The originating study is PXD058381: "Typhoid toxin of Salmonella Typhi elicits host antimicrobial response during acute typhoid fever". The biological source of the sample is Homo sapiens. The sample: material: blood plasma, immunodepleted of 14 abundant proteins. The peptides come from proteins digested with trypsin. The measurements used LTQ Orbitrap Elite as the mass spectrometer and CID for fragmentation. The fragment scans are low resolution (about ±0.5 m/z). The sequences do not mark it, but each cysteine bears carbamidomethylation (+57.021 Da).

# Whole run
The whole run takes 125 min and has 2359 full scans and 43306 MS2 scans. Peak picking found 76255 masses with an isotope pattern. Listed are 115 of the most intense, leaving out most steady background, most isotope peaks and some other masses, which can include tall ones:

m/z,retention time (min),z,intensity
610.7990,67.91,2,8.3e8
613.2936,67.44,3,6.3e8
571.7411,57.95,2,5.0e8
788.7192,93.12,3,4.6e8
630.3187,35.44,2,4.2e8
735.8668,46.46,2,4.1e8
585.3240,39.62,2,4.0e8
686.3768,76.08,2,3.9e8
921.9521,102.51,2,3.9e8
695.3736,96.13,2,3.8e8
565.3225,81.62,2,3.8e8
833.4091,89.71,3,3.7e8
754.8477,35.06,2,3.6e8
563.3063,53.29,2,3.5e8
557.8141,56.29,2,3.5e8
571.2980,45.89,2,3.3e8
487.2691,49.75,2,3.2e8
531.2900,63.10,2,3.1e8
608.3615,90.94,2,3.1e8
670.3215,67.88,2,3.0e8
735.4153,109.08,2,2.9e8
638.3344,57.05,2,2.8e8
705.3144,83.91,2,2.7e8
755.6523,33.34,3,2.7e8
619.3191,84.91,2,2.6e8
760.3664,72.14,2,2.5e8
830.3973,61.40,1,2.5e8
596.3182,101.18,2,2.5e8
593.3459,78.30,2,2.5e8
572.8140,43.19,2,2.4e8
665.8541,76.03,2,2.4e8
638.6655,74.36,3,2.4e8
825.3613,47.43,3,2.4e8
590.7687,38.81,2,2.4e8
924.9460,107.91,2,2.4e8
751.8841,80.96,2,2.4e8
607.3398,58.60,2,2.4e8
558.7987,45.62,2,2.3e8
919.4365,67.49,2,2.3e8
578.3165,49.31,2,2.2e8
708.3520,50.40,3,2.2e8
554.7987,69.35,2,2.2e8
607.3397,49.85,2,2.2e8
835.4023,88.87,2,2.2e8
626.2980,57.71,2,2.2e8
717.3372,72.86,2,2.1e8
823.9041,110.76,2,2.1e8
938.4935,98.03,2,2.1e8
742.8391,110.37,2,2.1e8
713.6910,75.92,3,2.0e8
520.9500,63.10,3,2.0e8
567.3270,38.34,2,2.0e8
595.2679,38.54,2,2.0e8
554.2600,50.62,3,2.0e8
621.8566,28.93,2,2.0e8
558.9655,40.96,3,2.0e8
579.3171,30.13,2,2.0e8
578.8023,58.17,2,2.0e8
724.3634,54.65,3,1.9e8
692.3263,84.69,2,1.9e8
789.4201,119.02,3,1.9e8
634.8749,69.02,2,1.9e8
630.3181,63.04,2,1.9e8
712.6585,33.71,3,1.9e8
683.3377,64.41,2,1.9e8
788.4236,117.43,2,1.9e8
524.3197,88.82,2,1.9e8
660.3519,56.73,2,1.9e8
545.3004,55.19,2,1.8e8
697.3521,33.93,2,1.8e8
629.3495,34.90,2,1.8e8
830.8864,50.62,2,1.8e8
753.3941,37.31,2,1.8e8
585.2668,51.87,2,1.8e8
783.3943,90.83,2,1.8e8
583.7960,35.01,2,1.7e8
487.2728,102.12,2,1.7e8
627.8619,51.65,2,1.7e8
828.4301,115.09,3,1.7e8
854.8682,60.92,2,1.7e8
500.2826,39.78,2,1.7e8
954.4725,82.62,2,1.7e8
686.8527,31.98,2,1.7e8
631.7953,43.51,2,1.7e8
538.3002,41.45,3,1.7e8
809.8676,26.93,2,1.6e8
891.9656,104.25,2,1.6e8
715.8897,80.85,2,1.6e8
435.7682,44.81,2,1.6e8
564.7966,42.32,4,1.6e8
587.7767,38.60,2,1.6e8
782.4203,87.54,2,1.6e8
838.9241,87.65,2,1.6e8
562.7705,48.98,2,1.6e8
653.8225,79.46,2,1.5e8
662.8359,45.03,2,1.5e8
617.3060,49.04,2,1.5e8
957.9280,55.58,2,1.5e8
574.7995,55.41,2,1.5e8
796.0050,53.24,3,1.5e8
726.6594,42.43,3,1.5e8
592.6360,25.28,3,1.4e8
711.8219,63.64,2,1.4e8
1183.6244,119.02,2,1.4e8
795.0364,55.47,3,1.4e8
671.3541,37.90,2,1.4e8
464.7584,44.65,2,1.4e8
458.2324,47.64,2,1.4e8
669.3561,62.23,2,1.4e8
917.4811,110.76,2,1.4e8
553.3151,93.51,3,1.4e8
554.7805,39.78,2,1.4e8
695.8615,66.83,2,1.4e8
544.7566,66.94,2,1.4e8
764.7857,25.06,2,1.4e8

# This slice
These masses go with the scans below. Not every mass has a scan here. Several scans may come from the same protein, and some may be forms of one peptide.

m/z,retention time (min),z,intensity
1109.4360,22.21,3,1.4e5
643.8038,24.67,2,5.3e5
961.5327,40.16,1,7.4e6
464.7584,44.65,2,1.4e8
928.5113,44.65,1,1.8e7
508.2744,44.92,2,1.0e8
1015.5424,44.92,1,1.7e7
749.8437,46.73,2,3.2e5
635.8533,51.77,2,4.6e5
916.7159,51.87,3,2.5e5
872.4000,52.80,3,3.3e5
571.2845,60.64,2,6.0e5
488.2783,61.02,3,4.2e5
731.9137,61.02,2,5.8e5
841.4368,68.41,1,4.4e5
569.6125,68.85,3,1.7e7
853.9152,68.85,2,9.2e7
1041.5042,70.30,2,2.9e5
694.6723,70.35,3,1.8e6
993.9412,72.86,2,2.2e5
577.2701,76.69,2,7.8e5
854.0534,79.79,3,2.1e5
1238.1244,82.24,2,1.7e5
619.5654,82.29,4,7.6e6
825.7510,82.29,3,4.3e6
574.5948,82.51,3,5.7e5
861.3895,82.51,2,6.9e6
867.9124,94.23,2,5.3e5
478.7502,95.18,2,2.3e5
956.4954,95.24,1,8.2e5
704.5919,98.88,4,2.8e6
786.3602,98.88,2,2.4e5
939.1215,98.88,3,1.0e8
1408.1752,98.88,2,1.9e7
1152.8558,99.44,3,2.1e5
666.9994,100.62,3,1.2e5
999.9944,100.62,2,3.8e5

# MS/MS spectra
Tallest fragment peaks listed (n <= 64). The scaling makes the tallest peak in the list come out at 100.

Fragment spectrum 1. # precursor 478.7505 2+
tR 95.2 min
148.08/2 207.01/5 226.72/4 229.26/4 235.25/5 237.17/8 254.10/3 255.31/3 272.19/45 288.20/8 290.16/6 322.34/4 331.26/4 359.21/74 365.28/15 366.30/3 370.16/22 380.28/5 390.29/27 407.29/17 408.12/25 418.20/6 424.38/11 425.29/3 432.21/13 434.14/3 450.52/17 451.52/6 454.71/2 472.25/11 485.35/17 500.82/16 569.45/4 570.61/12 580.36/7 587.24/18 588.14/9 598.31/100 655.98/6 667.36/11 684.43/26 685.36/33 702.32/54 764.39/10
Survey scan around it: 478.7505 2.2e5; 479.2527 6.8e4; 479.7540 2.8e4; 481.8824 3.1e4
Call: [+27.9949]-ILDDLSPR
Certainty: probable, 90%
Other candidates: -
Source protein: Inter-alpha-trypsin inhibitor heavy chain H4 (ITIH4, Q14624)
Fragment annotation: 598.31 -> b5; 359.21 -> y3; 702.32 -> y6; 272.19 -> y2; 685.36 -> b6; 684.43 -> y6-H2O; 408.12 -> y7^2; 370.16 -> b3; 587.24 -> y5; 485.35 -> b4; 472.25 -> y4; 667.36 -> b6-H2O; 764.39 -> b7-H2O; 237.17 -> b2-H2O; 580.36 -> b5-H2O; 569.45 -> y5-H2O; 254.10 -> y2-H2O

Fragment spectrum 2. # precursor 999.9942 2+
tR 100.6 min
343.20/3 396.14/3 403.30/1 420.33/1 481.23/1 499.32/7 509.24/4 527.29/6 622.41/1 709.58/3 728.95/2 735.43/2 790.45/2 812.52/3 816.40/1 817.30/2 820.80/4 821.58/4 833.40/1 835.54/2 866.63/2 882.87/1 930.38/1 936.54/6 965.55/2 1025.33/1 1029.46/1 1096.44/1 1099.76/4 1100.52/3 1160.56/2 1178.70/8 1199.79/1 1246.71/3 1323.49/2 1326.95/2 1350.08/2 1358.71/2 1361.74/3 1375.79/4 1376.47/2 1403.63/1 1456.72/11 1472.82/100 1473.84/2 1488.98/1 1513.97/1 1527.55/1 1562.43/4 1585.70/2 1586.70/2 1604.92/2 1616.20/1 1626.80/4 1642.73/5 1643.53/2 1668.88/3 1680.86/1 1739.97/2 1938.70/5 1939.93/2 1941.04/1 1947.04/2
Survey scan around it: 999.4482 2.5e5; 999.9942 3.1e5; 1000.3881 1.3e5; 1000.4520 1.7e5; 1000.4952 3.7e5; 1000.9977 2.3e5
Call: [+27.9949]-KEAGIPEFYDYDVALIK
Certainty: probable, 85%
Other candidates: none of these - outside chance, 15%
Source protein: Complement factor B (CFB, P00751)
Fragment annotation: 1472.82 -> y12; 1456.72 -> b12; 1178.70 -> b10; 499.32 -> a5; 527.29 -> b5; 936.54 -> y8; 821.58 -> y7; 1375.79 -> y11; 509.24 -> b5-H2O; 1099.76 -> y9; 1626.80 -> b14; 396.14 -> b4-H2O; 1246.71 -> y10; 1473.84 -> y12 iso1; 1739.97 -> b15; 1358.71 -> y11-NH3; 735.43 -> b7-H2O

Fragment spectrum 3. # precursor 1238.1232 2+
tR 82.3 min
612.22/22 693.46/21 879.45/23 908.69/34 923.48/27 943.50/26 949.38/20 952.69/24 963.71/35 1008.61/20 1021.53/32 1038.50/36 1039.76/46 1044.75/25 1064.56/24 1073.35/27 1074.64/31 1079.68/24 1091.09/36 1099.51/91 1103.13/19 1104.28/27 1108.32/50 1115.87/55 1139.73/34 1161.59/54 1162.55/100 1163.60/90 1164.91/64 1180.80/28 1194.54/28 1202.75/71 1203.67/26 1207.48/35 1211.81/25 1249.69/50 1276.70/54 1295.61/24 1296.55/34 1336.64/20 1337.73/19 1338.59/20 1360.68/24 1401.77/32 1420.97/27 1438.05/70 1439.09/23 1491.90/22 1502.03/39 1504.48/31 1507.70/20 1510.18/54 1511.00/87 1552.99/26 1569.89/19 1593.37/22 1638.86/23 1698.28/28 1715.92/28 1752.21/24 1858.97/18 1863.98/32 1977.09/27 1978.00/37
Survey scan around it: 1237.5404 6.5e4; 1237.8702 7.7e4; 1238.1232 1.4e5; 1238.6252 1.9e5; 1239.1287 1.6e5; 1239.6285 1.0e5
Call: LFHTNFYDTVGTIQLINDHVK
Certainty: secure, 99%
Other candidates: -
Source protein: Kallistatin (SERPINA4, P29622)
Fragment annotation: 1438.05 -> y13; 1115.87 -> b19^2; 1108.32 -> y19^2; 1039.76 -> y18^2; 1978.00 -> b17; 1038.50 -> b8; 1139.73 -> b9; 1021.53 -> b8-NH3; 1863.98 -> b16; 1180.80 -> y10; 1715.92 -> y15; 923.48 -> b7; 1977.09 -> y17; 1420.97 -> y13-NH3; 1552.99 -> y14; 1295.61 -> b11; 1079.68 -> y9; 1439.09 -> y13 iso1; 1491.90 -> b13-H2O; 612.22 -> y5; 1336.64 -> y12; 1337.73 -> y12 iso1

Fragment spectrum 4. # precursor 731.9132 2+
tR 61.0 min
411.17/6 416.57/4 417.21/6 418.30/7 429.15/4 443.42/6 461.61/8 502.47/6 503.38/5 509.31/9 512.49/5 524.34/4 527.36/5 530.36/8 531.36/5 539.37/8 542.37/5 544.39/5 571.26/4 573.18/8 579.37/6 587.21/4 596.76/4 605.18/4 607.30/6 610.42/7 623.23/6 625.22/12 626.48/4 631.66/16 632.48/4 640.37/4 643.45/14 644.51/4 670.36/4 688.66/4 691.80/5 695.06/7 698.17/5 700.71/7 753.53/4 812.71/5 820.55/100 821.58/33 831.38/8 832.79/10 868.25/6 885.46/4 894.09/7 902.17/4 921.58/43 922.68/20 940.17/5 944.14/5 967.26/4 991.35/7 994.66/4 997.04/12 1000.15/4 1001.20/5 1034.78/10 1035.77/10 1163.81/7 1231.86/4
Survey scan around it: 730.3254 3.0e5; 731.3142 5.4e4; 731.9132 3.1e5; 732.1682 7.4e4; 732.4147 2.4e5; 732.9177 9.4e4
Call: SLVELTPIAAVHGR
Certainty: secure, 99%
Other candidates: -
Source protein: A disintegrin and metalloproteinase with thrombospondin motifs 13 (ADAMTS13, Q76LX8)
Fragment annotation: 820.55 -> y8; 921.58 -> y9; 821.58 -> y8 iso1; 922.68 -> y9 iso1; 643.45 -> b6; 1034.78 -> y10; 539.37 -> y5; 610.42 -> y6; 1163.81 -> y11; 542.37 -> b5; 1231.86 -> b12; 524.34 -> b5-H2O; 644.51 -> b6 iso1

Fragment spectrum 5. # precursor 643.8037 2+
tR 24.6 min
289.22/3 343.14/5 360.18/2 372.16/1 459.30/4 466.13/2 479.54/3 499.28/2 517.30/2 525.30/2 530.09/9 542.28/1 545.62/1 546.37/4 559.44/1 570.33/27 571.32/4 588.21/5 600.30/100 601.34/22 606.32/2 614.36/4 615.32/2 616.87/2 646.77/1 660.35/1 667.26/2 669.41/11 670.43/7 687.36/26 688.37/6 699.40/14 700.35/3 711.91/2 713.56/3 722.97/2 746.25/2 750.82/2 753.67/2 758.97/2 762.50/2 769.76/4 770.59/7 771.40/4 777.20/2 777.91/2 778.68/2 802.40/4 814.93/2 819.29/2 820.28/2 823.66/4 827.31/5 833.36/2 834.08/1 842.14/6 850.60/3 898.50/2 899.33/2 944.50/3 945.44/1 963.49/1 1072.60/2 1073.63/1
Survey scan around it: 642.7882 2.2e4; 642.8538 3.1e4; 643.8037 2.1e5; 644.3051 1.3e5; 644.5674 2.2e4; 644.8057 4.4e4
Call: EVCQAVPCPAR
Certainty: probable, 90%
Other candidates: -
Source protein: A disintegrin and metalloproteinase with thrombospondin motifs 13 (ADAMTS13, Q76LX8)
Fragment annotation: 600.30 -> y5; 570.33 -> b5-H2O; 687.36 -> b6; 601.34 -> y5 iso1; 699.40 -> y6; 669.41 -> b6-H2O; 530.09 -> y9^2; 688.37 -> b6 iso1; 588.21 -> b5; 343.14 -> y3; 700.35 -> y6 iso1; 944.50 -> b8; 898.50 -> y8; 499.28 -> b4-H2O; 945.44 -> b8 iso1

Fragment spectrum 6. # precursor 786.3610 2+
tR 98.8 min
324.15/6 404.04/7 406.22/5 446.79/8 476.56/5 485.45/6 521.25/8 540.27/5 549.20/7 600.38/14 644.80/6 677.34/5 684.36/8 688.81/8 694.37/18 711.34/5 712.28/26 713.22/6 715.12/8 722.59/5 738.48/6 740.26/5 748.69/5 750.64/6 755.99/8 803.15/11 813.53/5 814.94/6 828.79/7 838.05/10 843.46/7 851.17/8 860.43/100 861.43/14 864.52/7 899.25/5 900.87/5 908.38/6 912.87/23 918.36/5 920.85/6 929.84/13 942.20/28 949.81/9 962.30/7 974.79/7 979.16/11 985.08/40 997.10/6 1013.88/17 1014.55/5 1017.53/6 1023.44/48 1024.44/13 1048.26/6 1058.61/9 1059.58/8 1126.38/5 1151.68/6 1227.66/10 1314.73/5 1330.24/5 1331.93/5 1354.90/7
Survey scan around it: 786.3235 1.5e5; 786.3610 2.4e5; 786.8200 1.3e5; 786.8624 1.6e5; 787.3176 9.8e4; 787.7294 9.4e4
Call: CPSGFYPYPVQTR
Certainty: secure, 99%
Other candidates: -
Source protein: Complement factor B (CFB, P00751)
Fragment annotation: 860.43 -> y7; 1023.44 -> y8; 712.28 -> b6; 694.37 -> b6-H2O; 861.43 -> y7 iso1; 600.38 -> y5; 1024.44 -> y8 iso1; 1227.66 -> y10; 521.25 -> a5; 549.20 -> b5; 843.46 -> y7-NH3; 713.22 -> b6 iso1; 1314.73 -> y11

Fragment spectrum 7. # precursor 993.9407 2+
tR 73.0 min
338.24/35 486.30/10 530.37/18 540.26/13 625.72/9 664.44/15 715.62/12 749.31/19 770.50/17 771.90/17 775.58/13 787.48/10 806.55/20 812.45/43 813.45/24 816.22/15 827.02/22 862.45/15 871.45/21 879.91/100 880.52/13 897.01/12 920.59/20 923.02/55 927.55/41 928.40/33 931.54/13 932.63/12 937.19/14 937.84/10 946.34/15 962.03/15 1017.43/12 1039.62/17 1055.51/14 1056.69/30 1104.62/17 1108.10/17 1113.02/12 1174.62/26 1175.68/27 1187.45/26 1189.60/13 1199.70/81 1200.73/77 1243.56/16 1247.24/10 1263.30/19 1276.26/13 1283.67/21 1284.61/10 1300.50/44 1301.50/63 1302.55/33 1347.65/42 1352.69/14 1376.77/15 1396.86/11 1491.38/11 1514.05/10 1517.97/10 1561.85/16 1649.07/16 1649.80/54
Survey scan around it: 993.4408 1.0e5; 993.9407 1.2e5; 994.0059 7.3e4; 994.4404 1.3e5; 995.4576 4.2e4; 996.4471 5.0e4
Call: LDSELKNMQ[+0.9840]DMVEDYR
Certainty: favoured, 75%
Other candidates: none of these - outside chance, 25%
Source protein: Keratin, type II cytoskeletal 1 (KRT1, P04264) (or a close relative), a common contaminant, if the peptide is right
Fragment annotation: 879.91 -> y14^2; 1301.50 -> y10; 1649.80 -> b14; 812.45 -> y6; 927.55 -> y7; 338.24 -> y2; 1302.55 -> y10 iso1; 1056.69 -> y8; 1175.68 -> b10; 1187.45 -> y9; 813.45 -> y6 iso1; 1283.67 -> y10-H2O; 530.37 -> a5; 771.90 -> y12^2; 664.44 -> y5-NH3; 540.26 -> b5-H2O; 931.54 -> b8; 715.62 -> y11^2; 1284.61 -> y10-H2O iso1

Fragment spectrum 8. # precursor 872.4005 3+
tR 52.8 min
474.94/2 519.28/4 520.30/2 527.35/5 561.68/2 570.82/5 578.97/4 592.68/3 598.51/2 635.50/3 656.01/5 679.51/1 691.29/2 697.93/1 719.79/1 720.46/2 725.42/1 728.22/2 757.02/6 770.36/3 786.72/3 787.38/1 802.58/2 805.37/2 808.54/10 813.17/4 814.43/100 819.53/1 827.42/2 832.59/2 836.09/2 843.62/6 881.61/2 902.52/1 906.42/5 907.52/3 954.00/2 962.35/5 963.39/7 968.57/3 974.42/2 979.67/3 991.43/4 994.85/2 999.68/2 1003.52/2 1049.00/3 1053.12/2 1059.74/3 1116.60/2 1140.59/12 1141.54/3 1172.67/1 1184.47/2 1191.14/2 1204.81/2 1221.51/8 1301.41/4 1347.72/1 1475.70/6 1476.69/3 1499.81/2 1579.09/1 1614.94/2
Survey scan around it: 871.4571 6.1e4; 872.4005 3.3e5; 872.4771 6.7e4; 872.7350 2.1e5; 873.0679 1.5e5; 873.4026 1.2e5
Call: SSPGGASFYHWGAAVPHSQGDALCR
Certainty: probable, 90%
Other candidates: -
Source protein: A disintegrin and metalloproteinase with thrombospondin motifs 13 (ADAMTS13, Q76LX8)
Fragment annotation: 814.43 -> y23^3 or b24^3; 1140.59 -> y10; 808.54 -> y23-H2O^3 or b24-H2O^3; 1475.70 -> b15; 656.01 -> y12^2; 906.42 -> y8; 813.17 -> y15^2; 519.28 -> y4; 1476.69 -> b15 iso1; 907.52 -> y8 iso1; 1049.00 -> b21^2; 1141.54 -> y10 iso1

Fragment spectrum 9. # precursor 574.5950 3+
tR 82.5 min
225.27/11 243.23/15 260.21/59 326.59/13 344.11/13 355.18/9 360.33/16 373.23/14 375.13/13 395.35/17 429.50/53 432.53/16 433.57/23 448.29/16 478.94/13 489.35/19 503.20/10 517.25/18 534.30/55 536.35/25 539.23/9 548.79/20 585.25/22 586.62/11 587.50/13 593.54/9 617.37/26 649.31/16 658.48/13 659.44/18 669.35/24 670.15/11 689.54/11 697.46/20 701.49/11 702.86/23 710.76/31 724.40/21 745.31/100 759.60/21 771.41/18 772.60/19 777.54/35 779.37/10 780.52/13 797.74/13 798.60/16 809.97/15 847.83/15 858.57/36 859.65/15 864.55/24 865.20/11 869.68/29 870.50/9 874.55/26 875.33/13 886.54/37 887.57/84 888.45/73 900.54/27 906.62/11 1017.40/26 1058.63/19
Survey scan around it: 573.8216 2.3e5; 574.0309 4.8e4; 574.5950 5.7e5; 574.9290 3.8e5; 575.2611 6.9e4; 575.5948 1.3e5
Call: CLDPCVISQEIMEK
Certainty: secure, 99%
Other candidates: -
Source protein: Complement factor H-related protein 2 (CFHR2, P36980)
Fragment annotation: 745.31 -> b6; 858.57 -> b7; 777.54 -> y6; 864.55 -> y7; 489.35 -> y8^2; 649.31 -> y5; 859.65 -> b7 iso1; 658.48 -> b11^2 or y11-H2O^2; 539.23 -> y9^2

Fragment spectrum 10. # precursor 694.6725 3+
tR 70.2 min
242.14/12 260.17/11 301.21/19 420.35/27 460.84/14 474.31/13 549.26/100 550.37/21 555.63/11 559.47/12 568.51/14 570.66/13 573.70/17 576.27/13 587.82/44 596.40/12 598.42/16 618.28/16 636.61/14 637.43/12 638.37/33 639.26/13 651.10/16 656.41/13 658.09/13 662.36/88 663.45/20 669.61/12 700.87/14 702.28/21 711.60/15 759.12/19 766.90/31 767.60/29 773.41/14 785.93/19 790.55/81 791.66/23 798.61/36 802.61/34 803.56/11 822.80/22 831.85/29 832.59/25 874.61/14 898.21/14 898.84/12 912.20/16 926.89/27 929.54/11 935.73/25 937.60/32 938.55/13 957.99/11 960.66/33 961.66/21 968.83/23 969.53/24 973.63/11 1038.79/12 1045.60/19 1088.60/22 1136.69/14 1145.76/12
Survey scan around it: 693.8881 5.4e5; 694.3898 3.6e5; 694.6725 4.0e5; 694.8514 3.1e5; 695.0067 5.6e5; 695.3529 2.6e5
Call: VLKDNVEMDTFQIECLK
Certainty: secure, 99%
Other candidates: -
Source protein: Mannan-binding lectin serine protease 1 (MASP1, P48740)
Fragment annotation: 549.26 -> y4; 662.36 -> y5; 790.55 -> y6; 798.61 -> b7; 937.60 -> y7; 767.60 -> b13^2; 420.35 -> y3; 935.73 -> y15^2; 791.66 -> y6 iso1; 968.83 -> b16^2; 550.37 -> y4 iso1; 663.45 -> y5 iso1; 573.70 -> b10^2; 912.20 -> b15^2; 938.55 -> y7 iso1; 1145.76 -> b10; 1038.79 -> y8; 669.61 -> b6; 929.54 -> b8; 260.17 -> y2

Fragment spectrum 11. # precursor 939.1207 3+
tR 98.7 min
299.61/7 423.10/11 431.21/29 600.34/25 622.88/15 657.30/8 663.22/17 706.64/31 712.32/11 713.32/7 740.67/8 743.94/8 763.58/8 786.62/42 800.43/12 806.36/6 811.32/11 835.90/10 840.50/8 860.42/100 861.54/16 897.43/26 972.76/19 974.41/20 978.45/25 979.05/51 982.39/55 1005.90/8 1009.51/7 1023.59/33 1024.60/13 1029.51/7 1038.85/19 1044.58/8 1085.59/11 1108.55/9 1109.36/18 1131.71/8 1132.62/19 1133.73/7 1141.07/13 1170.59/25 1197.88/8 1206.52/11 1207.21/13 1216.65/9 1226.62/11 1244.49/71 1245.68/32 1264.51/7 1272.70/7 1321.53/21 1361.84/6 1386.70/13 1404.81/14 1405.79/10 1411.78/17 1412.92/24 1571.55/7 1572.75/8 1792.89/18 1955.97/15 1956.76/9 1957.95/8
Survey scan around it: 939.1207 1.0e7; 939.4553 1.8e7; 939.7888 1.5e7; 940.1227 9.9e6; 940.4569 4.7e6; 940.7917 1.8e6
Against scan 6, the neutral mass is about 1243.63 Da heavier. The two peak together, so the shorter may have broken off the longer in the ion source. Shared peaks include scan 6's y5, y7 and y8. Shifted by that mass: that scan's b5 to 1792.89 (b16 here), b6 to 1955.97 (b17 here).
Call: LLQEGQALEYVCPSGFYPYPVQTR
Certainty: probable, 90%
Other candidates: -
Source protein: Complement factor B (CFB, P00751)
Fragment annotation: 860.42 -> y7; 1244.49 -> b11; 982.39 -> b9 or y16^2; 786.62 -> y13^2; 1023.59 -> y8; 1245.68 -> b11 iso1; 706.64 -> y12^2; 431.21 -> y7^2; 600.34 -> y5; 1170.59 -> y9; 978.45 -> b17^2; 1321.53 -> b23^2; 1038.85 -> y17^2; 1792.89 -> b16; 1411.78 -> y12; 861.54 -> y7 iso1; 1955.97 -> b17; 622.88 -> b11^2; 1404.81 -> b12; 1024.60 -> y8 iso1; 1386.70 -> b12-H2O; 712.32 -> a7; 1226.62 -> b11-H2O; 1206.52 -> b21^2; 835.90 -> y14^2; 1405.79 -> b12 iso1; 1216.65 -> a11; 1108.55 -> b19^2; 763.58 -> y6; 1029.51 -> y17-H2O^2

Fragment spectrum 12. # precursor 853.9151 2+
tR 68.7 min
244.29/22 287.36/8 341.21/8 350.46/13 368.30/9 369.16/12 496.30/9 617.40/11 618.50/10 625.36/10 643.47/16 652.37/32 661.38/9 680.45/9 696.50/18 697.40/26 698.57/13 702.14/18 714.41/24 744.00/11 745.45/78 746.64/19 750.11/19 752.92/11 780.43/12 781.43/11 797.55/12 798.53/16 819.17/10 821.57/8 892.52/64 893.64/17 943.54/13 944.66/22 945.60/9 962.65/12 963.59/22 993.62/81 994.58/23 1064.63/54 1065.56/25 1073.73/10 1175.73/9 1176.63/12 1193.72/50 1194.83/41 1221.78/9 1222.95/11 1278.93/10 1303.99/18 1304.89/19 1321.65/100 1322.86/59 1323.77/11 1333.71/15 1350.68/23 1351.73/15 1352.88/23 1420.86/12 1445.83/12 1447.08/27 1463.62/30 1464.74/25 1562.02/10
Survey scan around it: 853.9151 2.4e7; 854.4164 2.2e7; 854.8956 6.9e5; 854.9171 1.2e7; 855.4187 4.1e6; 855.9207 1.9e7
Call: ANTVQEATFQMELPK
Certainty: secure, 99%
Other candidates: -
Source protein: Inter-alpha-trypsin inhibitor heavy chain H4 (ITIH4, Q14624)
Fragment annotation: 1321.65 -> y11; 993.62 -> y8; 745.45 -> y6; 892.52 -> y7; 1064.63 -> y9; 1193.72 -> y10; 1194.83 -> y10 iso1; 652.37 -> y11-H2O^2; 1463.62 -> b13; 697.40 -> b7-NH3; 1464.74 -> b13 iso1; 1065.56 -> y9 iso1; 714.41 -> b7; 994.58 -> y8 iso1; 1350.68 -> b12; 244.29 -> y2; 746.64 -> y6 iso1; 696.50 -> b7-H2O; 893.64 -> y7 iso1; 643.47 -> b6; 1333.71 -> b12-NH3; 1351.73 -> b12 iso1; 698.57 -> b7-NH3 iso1; 1445.83 -> b13-H2O; 369.16 -> b4-NH3; 1420.86 -> y12; 1176.63 -> y10-NH3; 962.65 -> b9; 617.40 -> y5; 625.36 -> b6-H2O; 496.30 -> b5-H2O; 661.38 -> y11^2; 368.30 -> b4-H2O

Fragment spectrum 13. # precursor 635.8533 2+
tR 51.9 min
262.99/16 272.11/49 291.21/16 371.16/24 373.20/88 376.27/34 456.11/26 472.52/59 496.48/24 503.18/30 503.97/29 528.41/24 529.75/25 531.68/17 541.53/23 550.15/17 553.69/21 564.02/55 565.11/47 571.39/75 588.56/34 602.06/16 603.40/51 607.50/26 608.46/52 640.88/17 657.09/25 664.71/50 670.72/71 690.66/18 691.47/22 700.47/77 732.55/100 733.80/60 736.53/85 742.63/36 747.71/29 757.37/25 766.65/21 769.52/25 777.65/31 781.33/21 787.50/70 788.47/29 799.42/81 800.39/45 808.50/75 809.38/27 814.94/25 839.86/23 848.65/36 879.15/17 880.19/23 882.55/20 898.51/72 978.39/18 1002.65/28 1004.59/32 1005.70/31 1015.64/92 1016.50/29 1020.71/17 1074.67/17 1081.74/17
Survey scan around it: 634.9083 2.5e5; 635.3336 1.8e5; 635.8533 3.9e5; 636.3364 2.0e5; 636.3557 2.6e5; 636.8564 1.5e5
Call: [+27.9949]-VKDISEVVTPR
Certainty: probable, 90%
Other candidates: -
Source protein: Complement factor B (CFB, P00751)
Fragment annotation: 1015.64 -> y9; 373.20 -> y3; 799.42 -> b7; 700.47 -> y6; 571.39 -> y5; 898.51 -> b8; 787.50 -> y7; 272.11 -> y2; 800.39 -> b7 iso1; 788.47 -> y7 iso1; 1016.50 -> y9 iso1; 769.52 -> y7-H2O; 371.16 -> b3; 882.55 -> y8-H2O

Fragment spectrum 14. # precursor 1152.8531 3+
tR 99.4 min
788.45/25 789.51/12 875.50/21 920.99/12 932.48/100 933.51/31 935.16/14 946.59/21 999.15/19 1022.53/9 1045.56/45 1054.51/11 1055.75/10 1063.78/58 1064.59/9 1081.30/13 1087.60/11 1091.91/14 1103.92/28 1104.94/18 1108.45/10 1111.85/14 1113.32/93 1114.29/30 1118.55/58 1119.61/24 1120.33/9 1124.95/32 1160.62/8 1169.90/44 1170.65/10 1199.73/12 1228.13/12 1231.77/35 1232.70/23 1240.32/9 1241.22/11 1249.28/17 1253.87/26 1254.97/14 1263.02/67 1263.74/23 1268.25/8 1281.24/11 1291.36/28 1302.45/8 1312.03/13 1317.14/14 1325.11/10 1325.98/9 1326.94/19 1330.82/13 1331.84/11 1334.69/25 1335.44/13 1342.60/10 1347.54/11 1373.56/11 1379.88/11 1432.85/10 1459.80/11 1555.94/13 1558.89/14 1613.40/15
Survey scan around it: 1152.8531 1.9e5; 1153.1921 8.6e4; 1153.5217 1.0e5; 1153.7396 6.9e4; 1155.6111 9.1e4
Call: DTDRFSSHVGGTLGQ[+0.9840]FYQEVLWGSPAASDDGR
Certainty: outside chance, 35%
Other candidates: DTDRFSSHVGGTLGQFYQ[+0.9840]EVLWGSPAASDDGR - outside chance, 30%; DTDRFSSHVGGTLGQFYQEVLWGSPAASDDGR at M+1 - outside chance, 15%; none of these - outside chance, 20%
Source protein: Inter-alpha-trypsin inhibitor heavy chain H4 (ITIH4, Q14624)
Fragment annotation (first sequence): 932.48 -> y10; 1113.32 -> b20^2; 1263.02 -> b22^2; 1118.55 -> y11; 1063.78 -> b19^2; 1045.56 -> b9; 1231.77 -> y12; 933.51 -> y10 iso1; 788.45 -> y8; 1119.61 -> y11 iso1; 1232.70 -> y12 iso1; 875.50 -> y9; 946.59 -> b8 or b26^3; 1613.40 -> b30^2; 1555.94 -> b29^2; 1330.82 -> y13; 789.51 -> y8 iso1; 1459.80 -> y14; 1331.84 -> y13 iso1

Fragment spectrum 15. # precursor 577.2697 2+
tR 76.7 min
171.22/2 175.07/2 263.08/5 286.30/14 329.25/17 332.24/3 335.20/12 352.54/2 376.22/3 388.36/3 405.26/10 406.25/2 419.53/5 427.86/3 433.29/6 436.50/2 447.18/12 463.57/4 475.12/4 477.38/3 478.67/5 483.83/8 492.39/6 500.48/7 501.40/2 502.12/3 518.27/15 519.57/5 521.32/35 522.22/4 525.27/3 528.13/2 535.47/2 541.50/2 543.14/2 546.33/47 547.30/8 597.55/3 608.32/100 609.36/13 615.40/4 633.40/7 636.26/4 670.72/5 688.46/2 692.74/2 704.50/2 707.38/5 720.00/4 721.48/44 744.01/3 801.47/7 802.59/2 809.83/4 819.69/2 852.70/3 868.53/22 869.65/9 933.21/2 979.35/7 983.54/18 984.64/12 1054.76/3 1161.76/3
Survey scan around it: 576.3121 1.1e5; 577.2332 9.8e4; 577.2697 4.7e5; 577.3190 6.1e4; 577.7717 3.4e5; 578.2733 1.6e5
Call: VADFLSWCR
Certainty: secure, 99%
Other candidates: -
Source protein: ADP-ribosyl cyclase/cyclic ADP-ribose hydrolase 2 (BST1, Q10588)
Fragment annotation: 608.32 -> y4; 546.33 -> b5; 721.48 -> y5; 521.32 -> y3; 868.53 -> y6; 983.54 -> y7; 286.30 -> b3; 609.36 -> y4 iso1; 984.64 -> y7 iso1; 335.20 -> y2; 405.26 -> a4; 869.65 -> y6 iso1; 547.30 -> b5 iso1; 633.40 -> b6; 801.47 -> b7-H2O; 492.39 -> y7^2; 433.29 -> b4; 522.22 -> y3 iso1; 615.40 -> b6-H2O; 802.59 -> b7-H2O iso1; 175.07 -> y1; 171.22 -> b2

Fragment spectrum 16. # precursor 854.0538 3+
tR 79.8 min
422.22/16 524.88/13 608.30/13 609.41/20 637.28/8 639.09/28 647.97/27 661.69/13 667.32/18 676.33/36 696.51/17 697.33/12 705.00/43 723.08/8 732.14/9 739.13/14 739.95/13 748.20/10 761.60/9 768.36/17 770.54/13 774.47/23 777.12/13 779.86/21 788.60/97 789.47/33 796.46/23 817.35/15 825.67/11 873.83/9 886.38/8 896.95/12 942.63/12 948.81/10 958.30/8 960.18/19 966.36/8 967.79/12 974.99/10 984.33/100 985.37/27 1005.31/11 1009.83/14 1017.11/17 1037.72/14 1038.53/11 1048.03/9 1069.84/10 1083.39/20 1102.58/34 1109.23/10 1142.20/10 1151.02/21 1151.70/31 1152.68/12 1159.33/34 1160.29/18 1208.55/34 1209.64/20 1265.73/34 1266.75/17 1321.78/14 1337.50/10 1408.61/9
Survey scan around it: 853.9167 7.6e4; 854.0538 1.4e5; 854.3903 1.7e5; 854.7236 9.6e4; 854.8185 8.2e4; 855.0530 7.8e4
Call: IEIWVMHEIGGPNVESCGEGSMK at M+1
Certainty: probable, 85%
Other candidates: none of these - outside chance, 15%
Source protein: ADP-ribosyl cyclase/cyclic ADP-ribose hydrolase 2 (BST1, Q10588)
Fragment annotation: 984.33 -> y9; 788.60 -> b14^2; 705.00 -> y14^2; 676.33 -> y13^2; 1102.58 -> y20^2; 1159.33 -> y21^2; 1265.73 -> b11; 1208.55 -> b10; 1151.70 -> b9; 647.97 -> y12^2; 985.37 -> y9 iso1; 1209.64 -> b10 iso1; 1083.39 -> y10; 960.18 -> y18^2; 1266.75 -> b11 iso1; 768.36 -> y7; 422.22 -> y4; 739.13 -> b13^2; 608.30 -> y6; 1152.68 -> b9 iso1; 1408.61 -> y14; 761.60 -> y15^2; 966.36 -> y9-H2O

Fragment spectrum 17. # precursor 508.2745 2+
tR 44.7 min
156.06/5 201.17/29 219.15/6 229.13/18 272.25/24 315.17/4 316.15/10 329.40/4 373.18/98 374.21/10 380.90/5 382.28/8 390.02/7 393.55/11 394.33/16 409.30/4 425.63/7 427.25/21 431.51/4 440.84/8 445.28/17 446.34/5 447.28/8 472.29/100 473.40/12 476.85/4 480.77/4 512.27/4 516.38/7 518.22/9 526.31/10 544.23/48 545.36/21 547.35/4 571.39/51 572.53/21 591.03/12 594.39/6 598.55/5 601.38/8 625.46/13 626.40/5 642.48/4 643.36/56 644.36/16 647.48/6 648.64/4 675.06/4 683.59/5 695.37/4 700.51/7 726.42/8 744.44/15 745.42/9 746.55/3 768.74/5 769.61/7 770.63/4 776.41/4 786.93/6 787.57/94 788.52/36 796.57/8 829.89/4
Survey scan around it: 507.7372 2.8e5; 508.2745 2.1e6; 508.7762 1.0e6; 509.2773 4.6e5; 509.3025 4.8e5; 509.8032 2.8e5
Relative to scan 13, this peptide measures about 255.16 Da lighter. The peaks in common include scan 13's y2, y3, y5, y6 and y7. Moved by the same mass: scan 13's b7 to 544.23 (b5 here), b8 to 643.36 (b6 here).
Call: DISEVVTPR
Certainty: probable, 90%
Other candidates: -
Source protein: Complement factor B (CFB, P00751)
Fragment annotation: 472.29 -> y4; 373.18 -> y3; 787.57 -> y7; 643.36 -> b6; 571.39 -> y5; 544.23 -> b5; 788.52 -> y7 iso1; 201.17 -> a2; 272.25 -> y2; 427.25 -> b4-H2O; 572.53 -> y5 iso1; 545.36 -> b5 iso1; 229.13 -> b2; 445.28 -> b4; 644.36 -> b6 iso1; 394.33 -> y7^2; 744.44 -> b7; 473.40 -> y4 iso1; 526.31 -> b5-H2O; 316.15 -> b3; 374.21 -> y3 iso1; 745.42 -> b7 iso1; 726.42 -> b7-H2O; 700.51 -> y6; 446.34 -> b4 iso1

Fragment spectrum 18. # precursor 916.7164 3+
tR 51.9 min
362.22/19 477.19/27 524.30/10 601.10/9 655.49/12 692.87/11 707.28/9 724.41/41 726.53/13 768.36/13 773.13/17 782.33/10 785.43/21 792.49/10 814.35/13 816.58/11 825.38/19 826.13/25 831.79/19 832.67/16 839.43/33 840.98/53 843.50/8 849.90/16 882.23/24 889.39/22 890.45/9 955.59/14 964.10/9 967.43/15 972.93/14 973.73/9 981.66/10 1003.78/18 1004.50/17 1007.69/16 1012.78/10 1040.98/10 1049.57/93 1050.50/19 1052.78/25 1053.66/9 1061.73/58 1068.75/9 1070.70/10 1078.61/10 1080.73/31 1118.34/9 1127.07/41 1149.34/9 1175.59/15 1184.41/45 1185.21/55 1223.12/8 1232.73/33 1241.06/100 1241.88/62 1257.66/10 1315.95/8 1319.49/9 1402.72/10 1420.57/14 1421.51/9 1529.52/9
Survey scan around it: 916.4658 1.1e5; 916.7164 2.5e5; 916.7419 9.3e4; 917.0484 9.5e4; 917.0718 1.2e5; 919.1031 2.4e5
Call: EHLDMCQALSCHTDPLDQSSCSR at M+1
Certainty: probable, 90%
Other candidates: -
Source protein: A disintegrin and metalloproteinase with thrombospondin motifs 13 (ADAMTS13, Q76LX8)
Fragment annotation: 1241.06 -> y21^2; 1049.57 -> y9; 1061.73 -> y18^2; 840.98 -> b14-H2O^2; 1184.41 -> y20^2; 724.41 -> y6; 1127.07 -> y19^2; 839.43 -> y7; 477.19 -> b4-H2O or y8^2; 882.23 -> y15^2; 889.39 -> b15-H2O^2; 825.38 -> y14^2; 362.22 -> b3-H2O; 1050.50 -> y9 iso1; 849.90 -> b14^2; 967.43 -> b8-H2O; 768.36 -> b6-H2O; 816.58 -> y14-H2O^2; 792.49 -> b13^2; 1012.78 -> b17^2; 981.66 -> y17^2; 1402.72 -> y12; 707.28 -> y6-NH3

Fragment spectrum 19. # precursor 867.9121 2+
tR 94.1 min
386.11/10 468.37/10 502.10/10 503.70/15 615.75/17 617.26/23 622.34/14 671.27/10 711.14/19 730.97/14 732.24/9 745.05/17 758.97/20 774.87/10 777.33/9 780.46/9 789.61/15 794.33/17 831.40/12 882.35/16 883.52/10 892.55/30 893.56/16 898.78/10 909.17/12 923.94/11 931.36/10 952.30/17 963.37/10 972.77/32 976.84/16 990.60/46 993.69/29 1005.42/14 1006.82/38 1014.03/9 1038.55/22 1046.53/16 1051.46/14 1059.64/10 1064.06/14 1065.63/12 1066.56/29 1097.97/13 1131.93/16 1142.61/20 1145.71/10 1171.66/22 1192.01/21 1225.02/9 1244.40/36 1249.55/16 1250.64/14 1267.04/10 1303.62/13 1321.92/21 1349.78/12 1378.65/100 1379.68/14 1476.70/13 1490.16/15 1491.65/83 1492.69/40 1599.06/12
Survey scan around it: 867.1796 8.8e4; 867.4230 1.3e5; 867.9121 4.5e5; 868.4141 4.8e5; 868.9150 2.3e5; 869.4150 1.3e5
Compared with scan 12, the neutral mass is about 27.99 Da heavier. Shared peaks include that scan's y5, y7, y8 and y11. Shifted by that mass: that scan's b6 to 671.27, b9 to 990.60, b12 to 1378.65, b13 to 1491.65.
Call: [+27.9949]-ANTVQEATFQMELPK
Certainty: probable, 90%
Other candidates: -
Source protein: Inter-alpha-trypsin inhibitor heavy chain H4 (ITIH4, Q14624)
Fragment annotation: 1378.65 -> b12; 1491.65 -> b13; 990.60 -> b9; 1492.69 -> b13 iso1; 892.55 -> y7; 993.69 -> y8; 617.26 -> y5; 1321.92 -> y11; 711.14 -> y12^2; 893.56 -> y7 iso1; 1249.55 -> b11; 1046.53 -> y9-H2O; 1379.68 -> b12 iso1; 1250.64 -> b11 iso1; 1303.62 -> y11-H2O; 468.37 -> y4-H2O; 671.27 -> b6

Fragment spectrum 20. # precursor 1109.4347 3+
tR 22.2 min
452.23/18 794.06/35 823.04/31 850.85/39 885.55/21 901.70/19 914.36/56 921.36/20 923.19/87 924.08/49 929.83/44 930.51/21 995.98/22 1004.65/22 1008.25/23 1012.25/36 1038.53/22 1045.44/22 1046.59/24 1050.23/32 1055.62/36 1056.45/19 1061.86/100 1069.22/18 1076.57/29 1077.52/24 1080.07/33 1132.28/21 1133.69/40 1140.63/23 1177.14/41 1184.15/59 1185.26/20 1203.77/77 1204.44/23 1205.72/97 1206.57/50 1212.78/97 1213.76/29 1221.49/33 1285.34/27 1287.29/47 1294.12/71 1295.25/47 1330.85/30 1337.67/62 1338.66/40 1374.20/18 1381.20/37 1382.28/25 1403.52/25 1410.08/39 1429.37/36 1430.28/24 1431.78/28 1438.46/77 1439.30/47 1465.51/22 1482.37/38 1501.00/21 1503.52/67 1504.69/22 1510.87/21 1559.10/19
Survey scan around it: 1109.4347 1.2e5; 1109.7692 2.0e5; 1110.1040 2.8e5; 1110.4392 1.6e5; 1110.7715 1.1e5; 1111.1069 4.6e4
Call: unassigned

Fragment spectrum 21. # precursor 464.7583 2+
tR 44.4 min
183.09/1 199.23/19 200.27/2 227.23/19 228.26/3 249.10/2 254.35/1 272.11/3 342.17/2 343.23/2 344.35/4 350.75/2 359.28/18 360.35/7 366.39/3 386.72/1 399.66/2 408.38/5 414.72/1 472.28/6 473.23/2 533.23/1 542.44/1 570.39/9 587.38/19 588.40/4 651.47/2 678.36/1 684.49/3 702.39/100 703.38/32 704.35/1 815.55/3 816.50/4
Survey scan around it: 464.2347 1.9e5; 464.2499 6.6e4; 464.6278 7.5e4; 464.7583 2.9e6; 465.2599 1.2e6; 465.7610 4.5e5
Relative to scan 1, the neutral mass is about 27.98 Da lighter. Recurring here: that scan's y2, y3, y4, y5, y6 and y7^2. Shifted by that mass: that scan's b5 to 570.39.
Call: ILDDLSPR
Certainty: probable, 90%
Other candidates: -
Source protein: Inter-alpha-trypsin inhibitor heavy chain H4 (ITIH4, Q14624)
Fragment annotation: 702.39 -> y6; 703.38 -> y6 iso1; 227.23 -> b2; 199.23 -> a2; 587.38 -> y5; 359.28 -> y3; 570.39 -> b5; 472.28 -> y4; 408.38 -> y7^2; 588.40 -> y5 iso1; 815.55 -> y7; 272.11 -> y2; 684.49 -> y6-H2O; 473.23 -> y4 iso1

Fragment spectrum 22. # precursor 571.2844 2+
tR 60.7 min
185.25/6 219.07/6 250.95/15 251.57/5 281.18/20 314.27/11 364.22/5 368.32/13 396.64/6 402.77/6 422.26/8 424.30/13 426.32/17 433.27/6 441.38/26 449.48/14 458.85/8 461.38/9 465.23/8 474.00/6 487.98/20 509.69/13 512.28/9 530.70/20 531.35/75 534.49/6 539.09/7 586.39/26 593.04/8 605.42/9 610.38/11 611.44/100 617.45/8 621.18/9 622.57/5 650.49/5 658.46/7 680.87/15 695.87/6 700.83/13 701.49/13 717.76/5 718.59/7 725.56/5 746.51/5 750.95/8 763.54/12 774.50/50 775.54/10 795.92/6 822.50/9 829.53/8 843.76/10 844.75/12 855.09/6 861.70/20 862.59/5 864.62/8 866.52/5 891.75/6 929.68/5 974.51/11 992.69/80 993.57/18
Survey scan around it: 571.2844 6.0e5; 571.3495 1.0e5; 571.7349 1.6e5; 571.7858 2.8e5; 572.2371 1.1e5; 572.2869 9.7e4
Call: KALQAVYSMM
Certainty: secure, 99%
Other candidates: -
Source protein: Complement factor B (CFB, P00751)
Fragment annotation: 611.44 -> b6; 992.69 -> b9; 531.35 -> y4; 774.50 -> b7; 441.38 -> b4; 861.70 -> b8; 281.18 -> y2; 993.57 -> b9 iso1; 424.30 -> b4-NH3; 701.49 -> y6; 368.32 -> y3; 974.51 -> b9-H2O; 775.54 -> b7 iso1; 512.28 -> b5; 829.53 -> y7; 746.51 -> a7; 862.59 -> b8 iso1

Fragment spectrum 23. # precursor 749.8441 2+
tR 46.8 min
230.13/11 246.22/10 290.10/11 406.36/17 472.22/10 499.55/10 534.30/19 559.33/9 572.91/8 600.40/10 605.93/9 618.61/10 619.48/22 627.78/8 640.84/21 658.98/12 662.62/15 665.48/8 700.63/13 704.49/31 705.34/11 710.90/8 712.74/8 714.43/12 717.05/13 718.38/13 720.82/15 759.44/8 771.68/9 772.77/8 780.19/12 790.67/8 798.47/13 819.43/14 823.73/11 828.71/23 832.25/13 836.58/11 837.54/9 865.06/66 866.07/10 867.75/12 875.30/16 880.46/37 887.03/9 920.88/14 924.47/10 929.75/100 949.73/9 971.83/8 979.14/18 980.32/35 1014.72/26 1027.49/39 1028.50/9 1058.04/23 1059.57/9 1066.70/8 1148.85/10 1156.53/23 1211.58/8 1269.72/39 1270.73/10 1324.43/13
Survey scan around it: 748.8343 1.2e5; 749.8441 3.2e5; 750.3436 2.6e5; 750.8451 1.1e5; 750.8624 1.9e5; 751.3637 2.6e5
Call: TQLEFMSQQCAR
Certainty: probable, 90%
Other candidates: -
Source protein: A disintegrin and metalloproteinase with thrombospondin motifs 13 (ADAMTS13, Q76LX8)
Fragment annotation: 1027.49 -> y8; 1269.72 -> y10; 880.46 -> y7; 1156.53 -> y9; 619.48 -> b5; 534.30 -> y4; 406.36 -> y3; 662.62 -> y5; 819.43 -> b7-H2O; 230.13 -> b2; 472.22 -> b4; 246.22 -> y2; 1270.73 -> y10 iso1; 1028.50 -> y8 iso1

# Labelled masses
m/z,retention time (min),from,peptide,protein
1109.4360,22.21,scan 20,unlabelled,-
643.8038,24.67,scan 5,EVCQAVPCPAR,ADAMTS13
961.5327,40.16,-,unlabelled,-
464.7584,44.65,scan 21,ILDDLSPR,ITIH4
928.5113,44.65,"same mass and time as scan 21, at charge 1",ILDDLSPR,ITIH4
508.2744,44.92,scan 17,DISEVVTPR,CFB
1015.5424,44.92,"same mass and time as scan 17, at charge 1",DISEVVTPR,CFB
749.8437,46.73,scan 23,TQLEFMSQQCAR,ADAMTS13
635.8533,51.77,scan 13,[+27.9949]-VKDISEVVTPR,CFB
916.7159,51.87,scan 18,EHLDMCQALSCHTDPLDQSSCSR at M+1,ADAMTS13
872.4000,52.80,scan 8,SSPGGASFYHWGAAVPHSQGDALCR,ADAMTS13
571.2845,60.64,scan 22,KALQAVYSMM,CFB
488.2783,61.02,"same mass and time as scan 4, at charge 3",SLVELTPIAAVHGR,ADAMTS13
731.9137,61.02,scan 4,SLVELTPIAAVHGR,ADAMTS13
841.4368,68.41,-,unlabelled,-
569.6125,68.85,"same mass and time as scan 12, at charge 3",ANTVQEATFQMELPK,ITIH4
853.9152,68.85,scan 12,ANTVQEATFQMELPK,ITIH4
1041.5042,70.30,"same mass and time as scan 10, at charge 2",VLKDNVEMDTFQIECLK,MASP1
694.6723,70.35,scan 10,VLKDNVEMDTFQIECLK,MASP1
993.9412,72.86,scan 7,LDSELKNMQ[+0.9840]DMVEDYR (uncertain),"KRT1 (or a close relative), a contaminant, if the peptide is right"
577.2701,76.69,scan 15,VADFLSWCR,BST1
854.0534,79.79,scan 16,IEIWVMHEIGGPNVESCGEGSMK at M+1,BST1
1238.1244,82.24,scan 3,LFHTNFYDTVGTIQLINDHVK,SERPINA4
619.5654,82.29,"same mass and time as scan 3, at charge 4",LFHTNFYDTVGTIQLINDHVK,SERPINA4
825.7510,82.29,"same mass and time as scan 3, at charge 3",LFHTNFYDTVGTIQLINDHVK,SERPINA4
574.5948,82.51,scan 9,CLDPCVISQEIMEK,CFHR2
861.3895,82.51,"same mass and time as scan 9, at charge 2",CLDPCVISQEIMEK,CFHR2
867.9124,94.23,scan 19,[+27.9949]-ANTVQEATFQMELPK,ITIH4
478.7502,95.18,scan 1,[+27.9949]-ILDDLSPR,ITIH4
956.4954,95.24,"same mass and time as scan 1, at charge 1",[+27.9949]-ILDDLSPR,ITIH4
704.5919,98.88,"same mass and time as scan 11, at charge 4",LLQEGQALEYVCPSGFYPYPVQTR,CFB
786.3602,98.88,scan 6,CPSGFYPYPVQTR,CFB
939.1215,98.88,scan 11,LLQEGQALEYVCPSGFYPYPVQTR,CFB
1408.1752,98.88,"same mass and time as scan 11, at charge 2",LLQEGQALEYVCPSGFYPYPVQTR,CFB
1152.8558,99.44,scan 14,DTDRFSSHVGGTLGQ[+0.9840]FYQEVLWGSPAASDDGR (modification uncertain),ITIH4
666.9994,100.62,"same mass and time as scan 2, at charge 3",[+27.9949]-KEAGIPEFYDYDVALIK,CFB
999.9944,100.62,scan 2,[+27.9949]-KEAGIPEFYDYDVALIK,CFB

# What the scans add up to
- Scans 1, 12, 14, 19 and 21: 3 peptides of Inter-alpha-trypsin inhibitor heavy chain H4 (ITIH4, Q14624). These scans cover residues 61-75, 300-307 and 863-894 of its 930 residues.
- Scans 2, 6, 11, 13, 17 and 22: 6 peptides of Complement factor B (CFB, P00751). These scans cover residues 51-74, 357-366, 565-581 and 669-679 of its 764 residues.
- Scans 4, 5, 8, 18 and 23: 5 peptides of A disintegrin and metalloproteinase with thrombospondin motifs 13 (ADAMTS13, Q76LX8). These scans cover residues 327-349, 373-386, 441-452, 460-484 and 944-954 of its 1427 residues.
- Scans 15 and 16: 2 peptides of ADP-ribosyl cyclase/cyclic ADP-ribose hydrolase 2 (BST1, Q10588). These scans cover residues 137-145 and 222-244 of its 318 residues.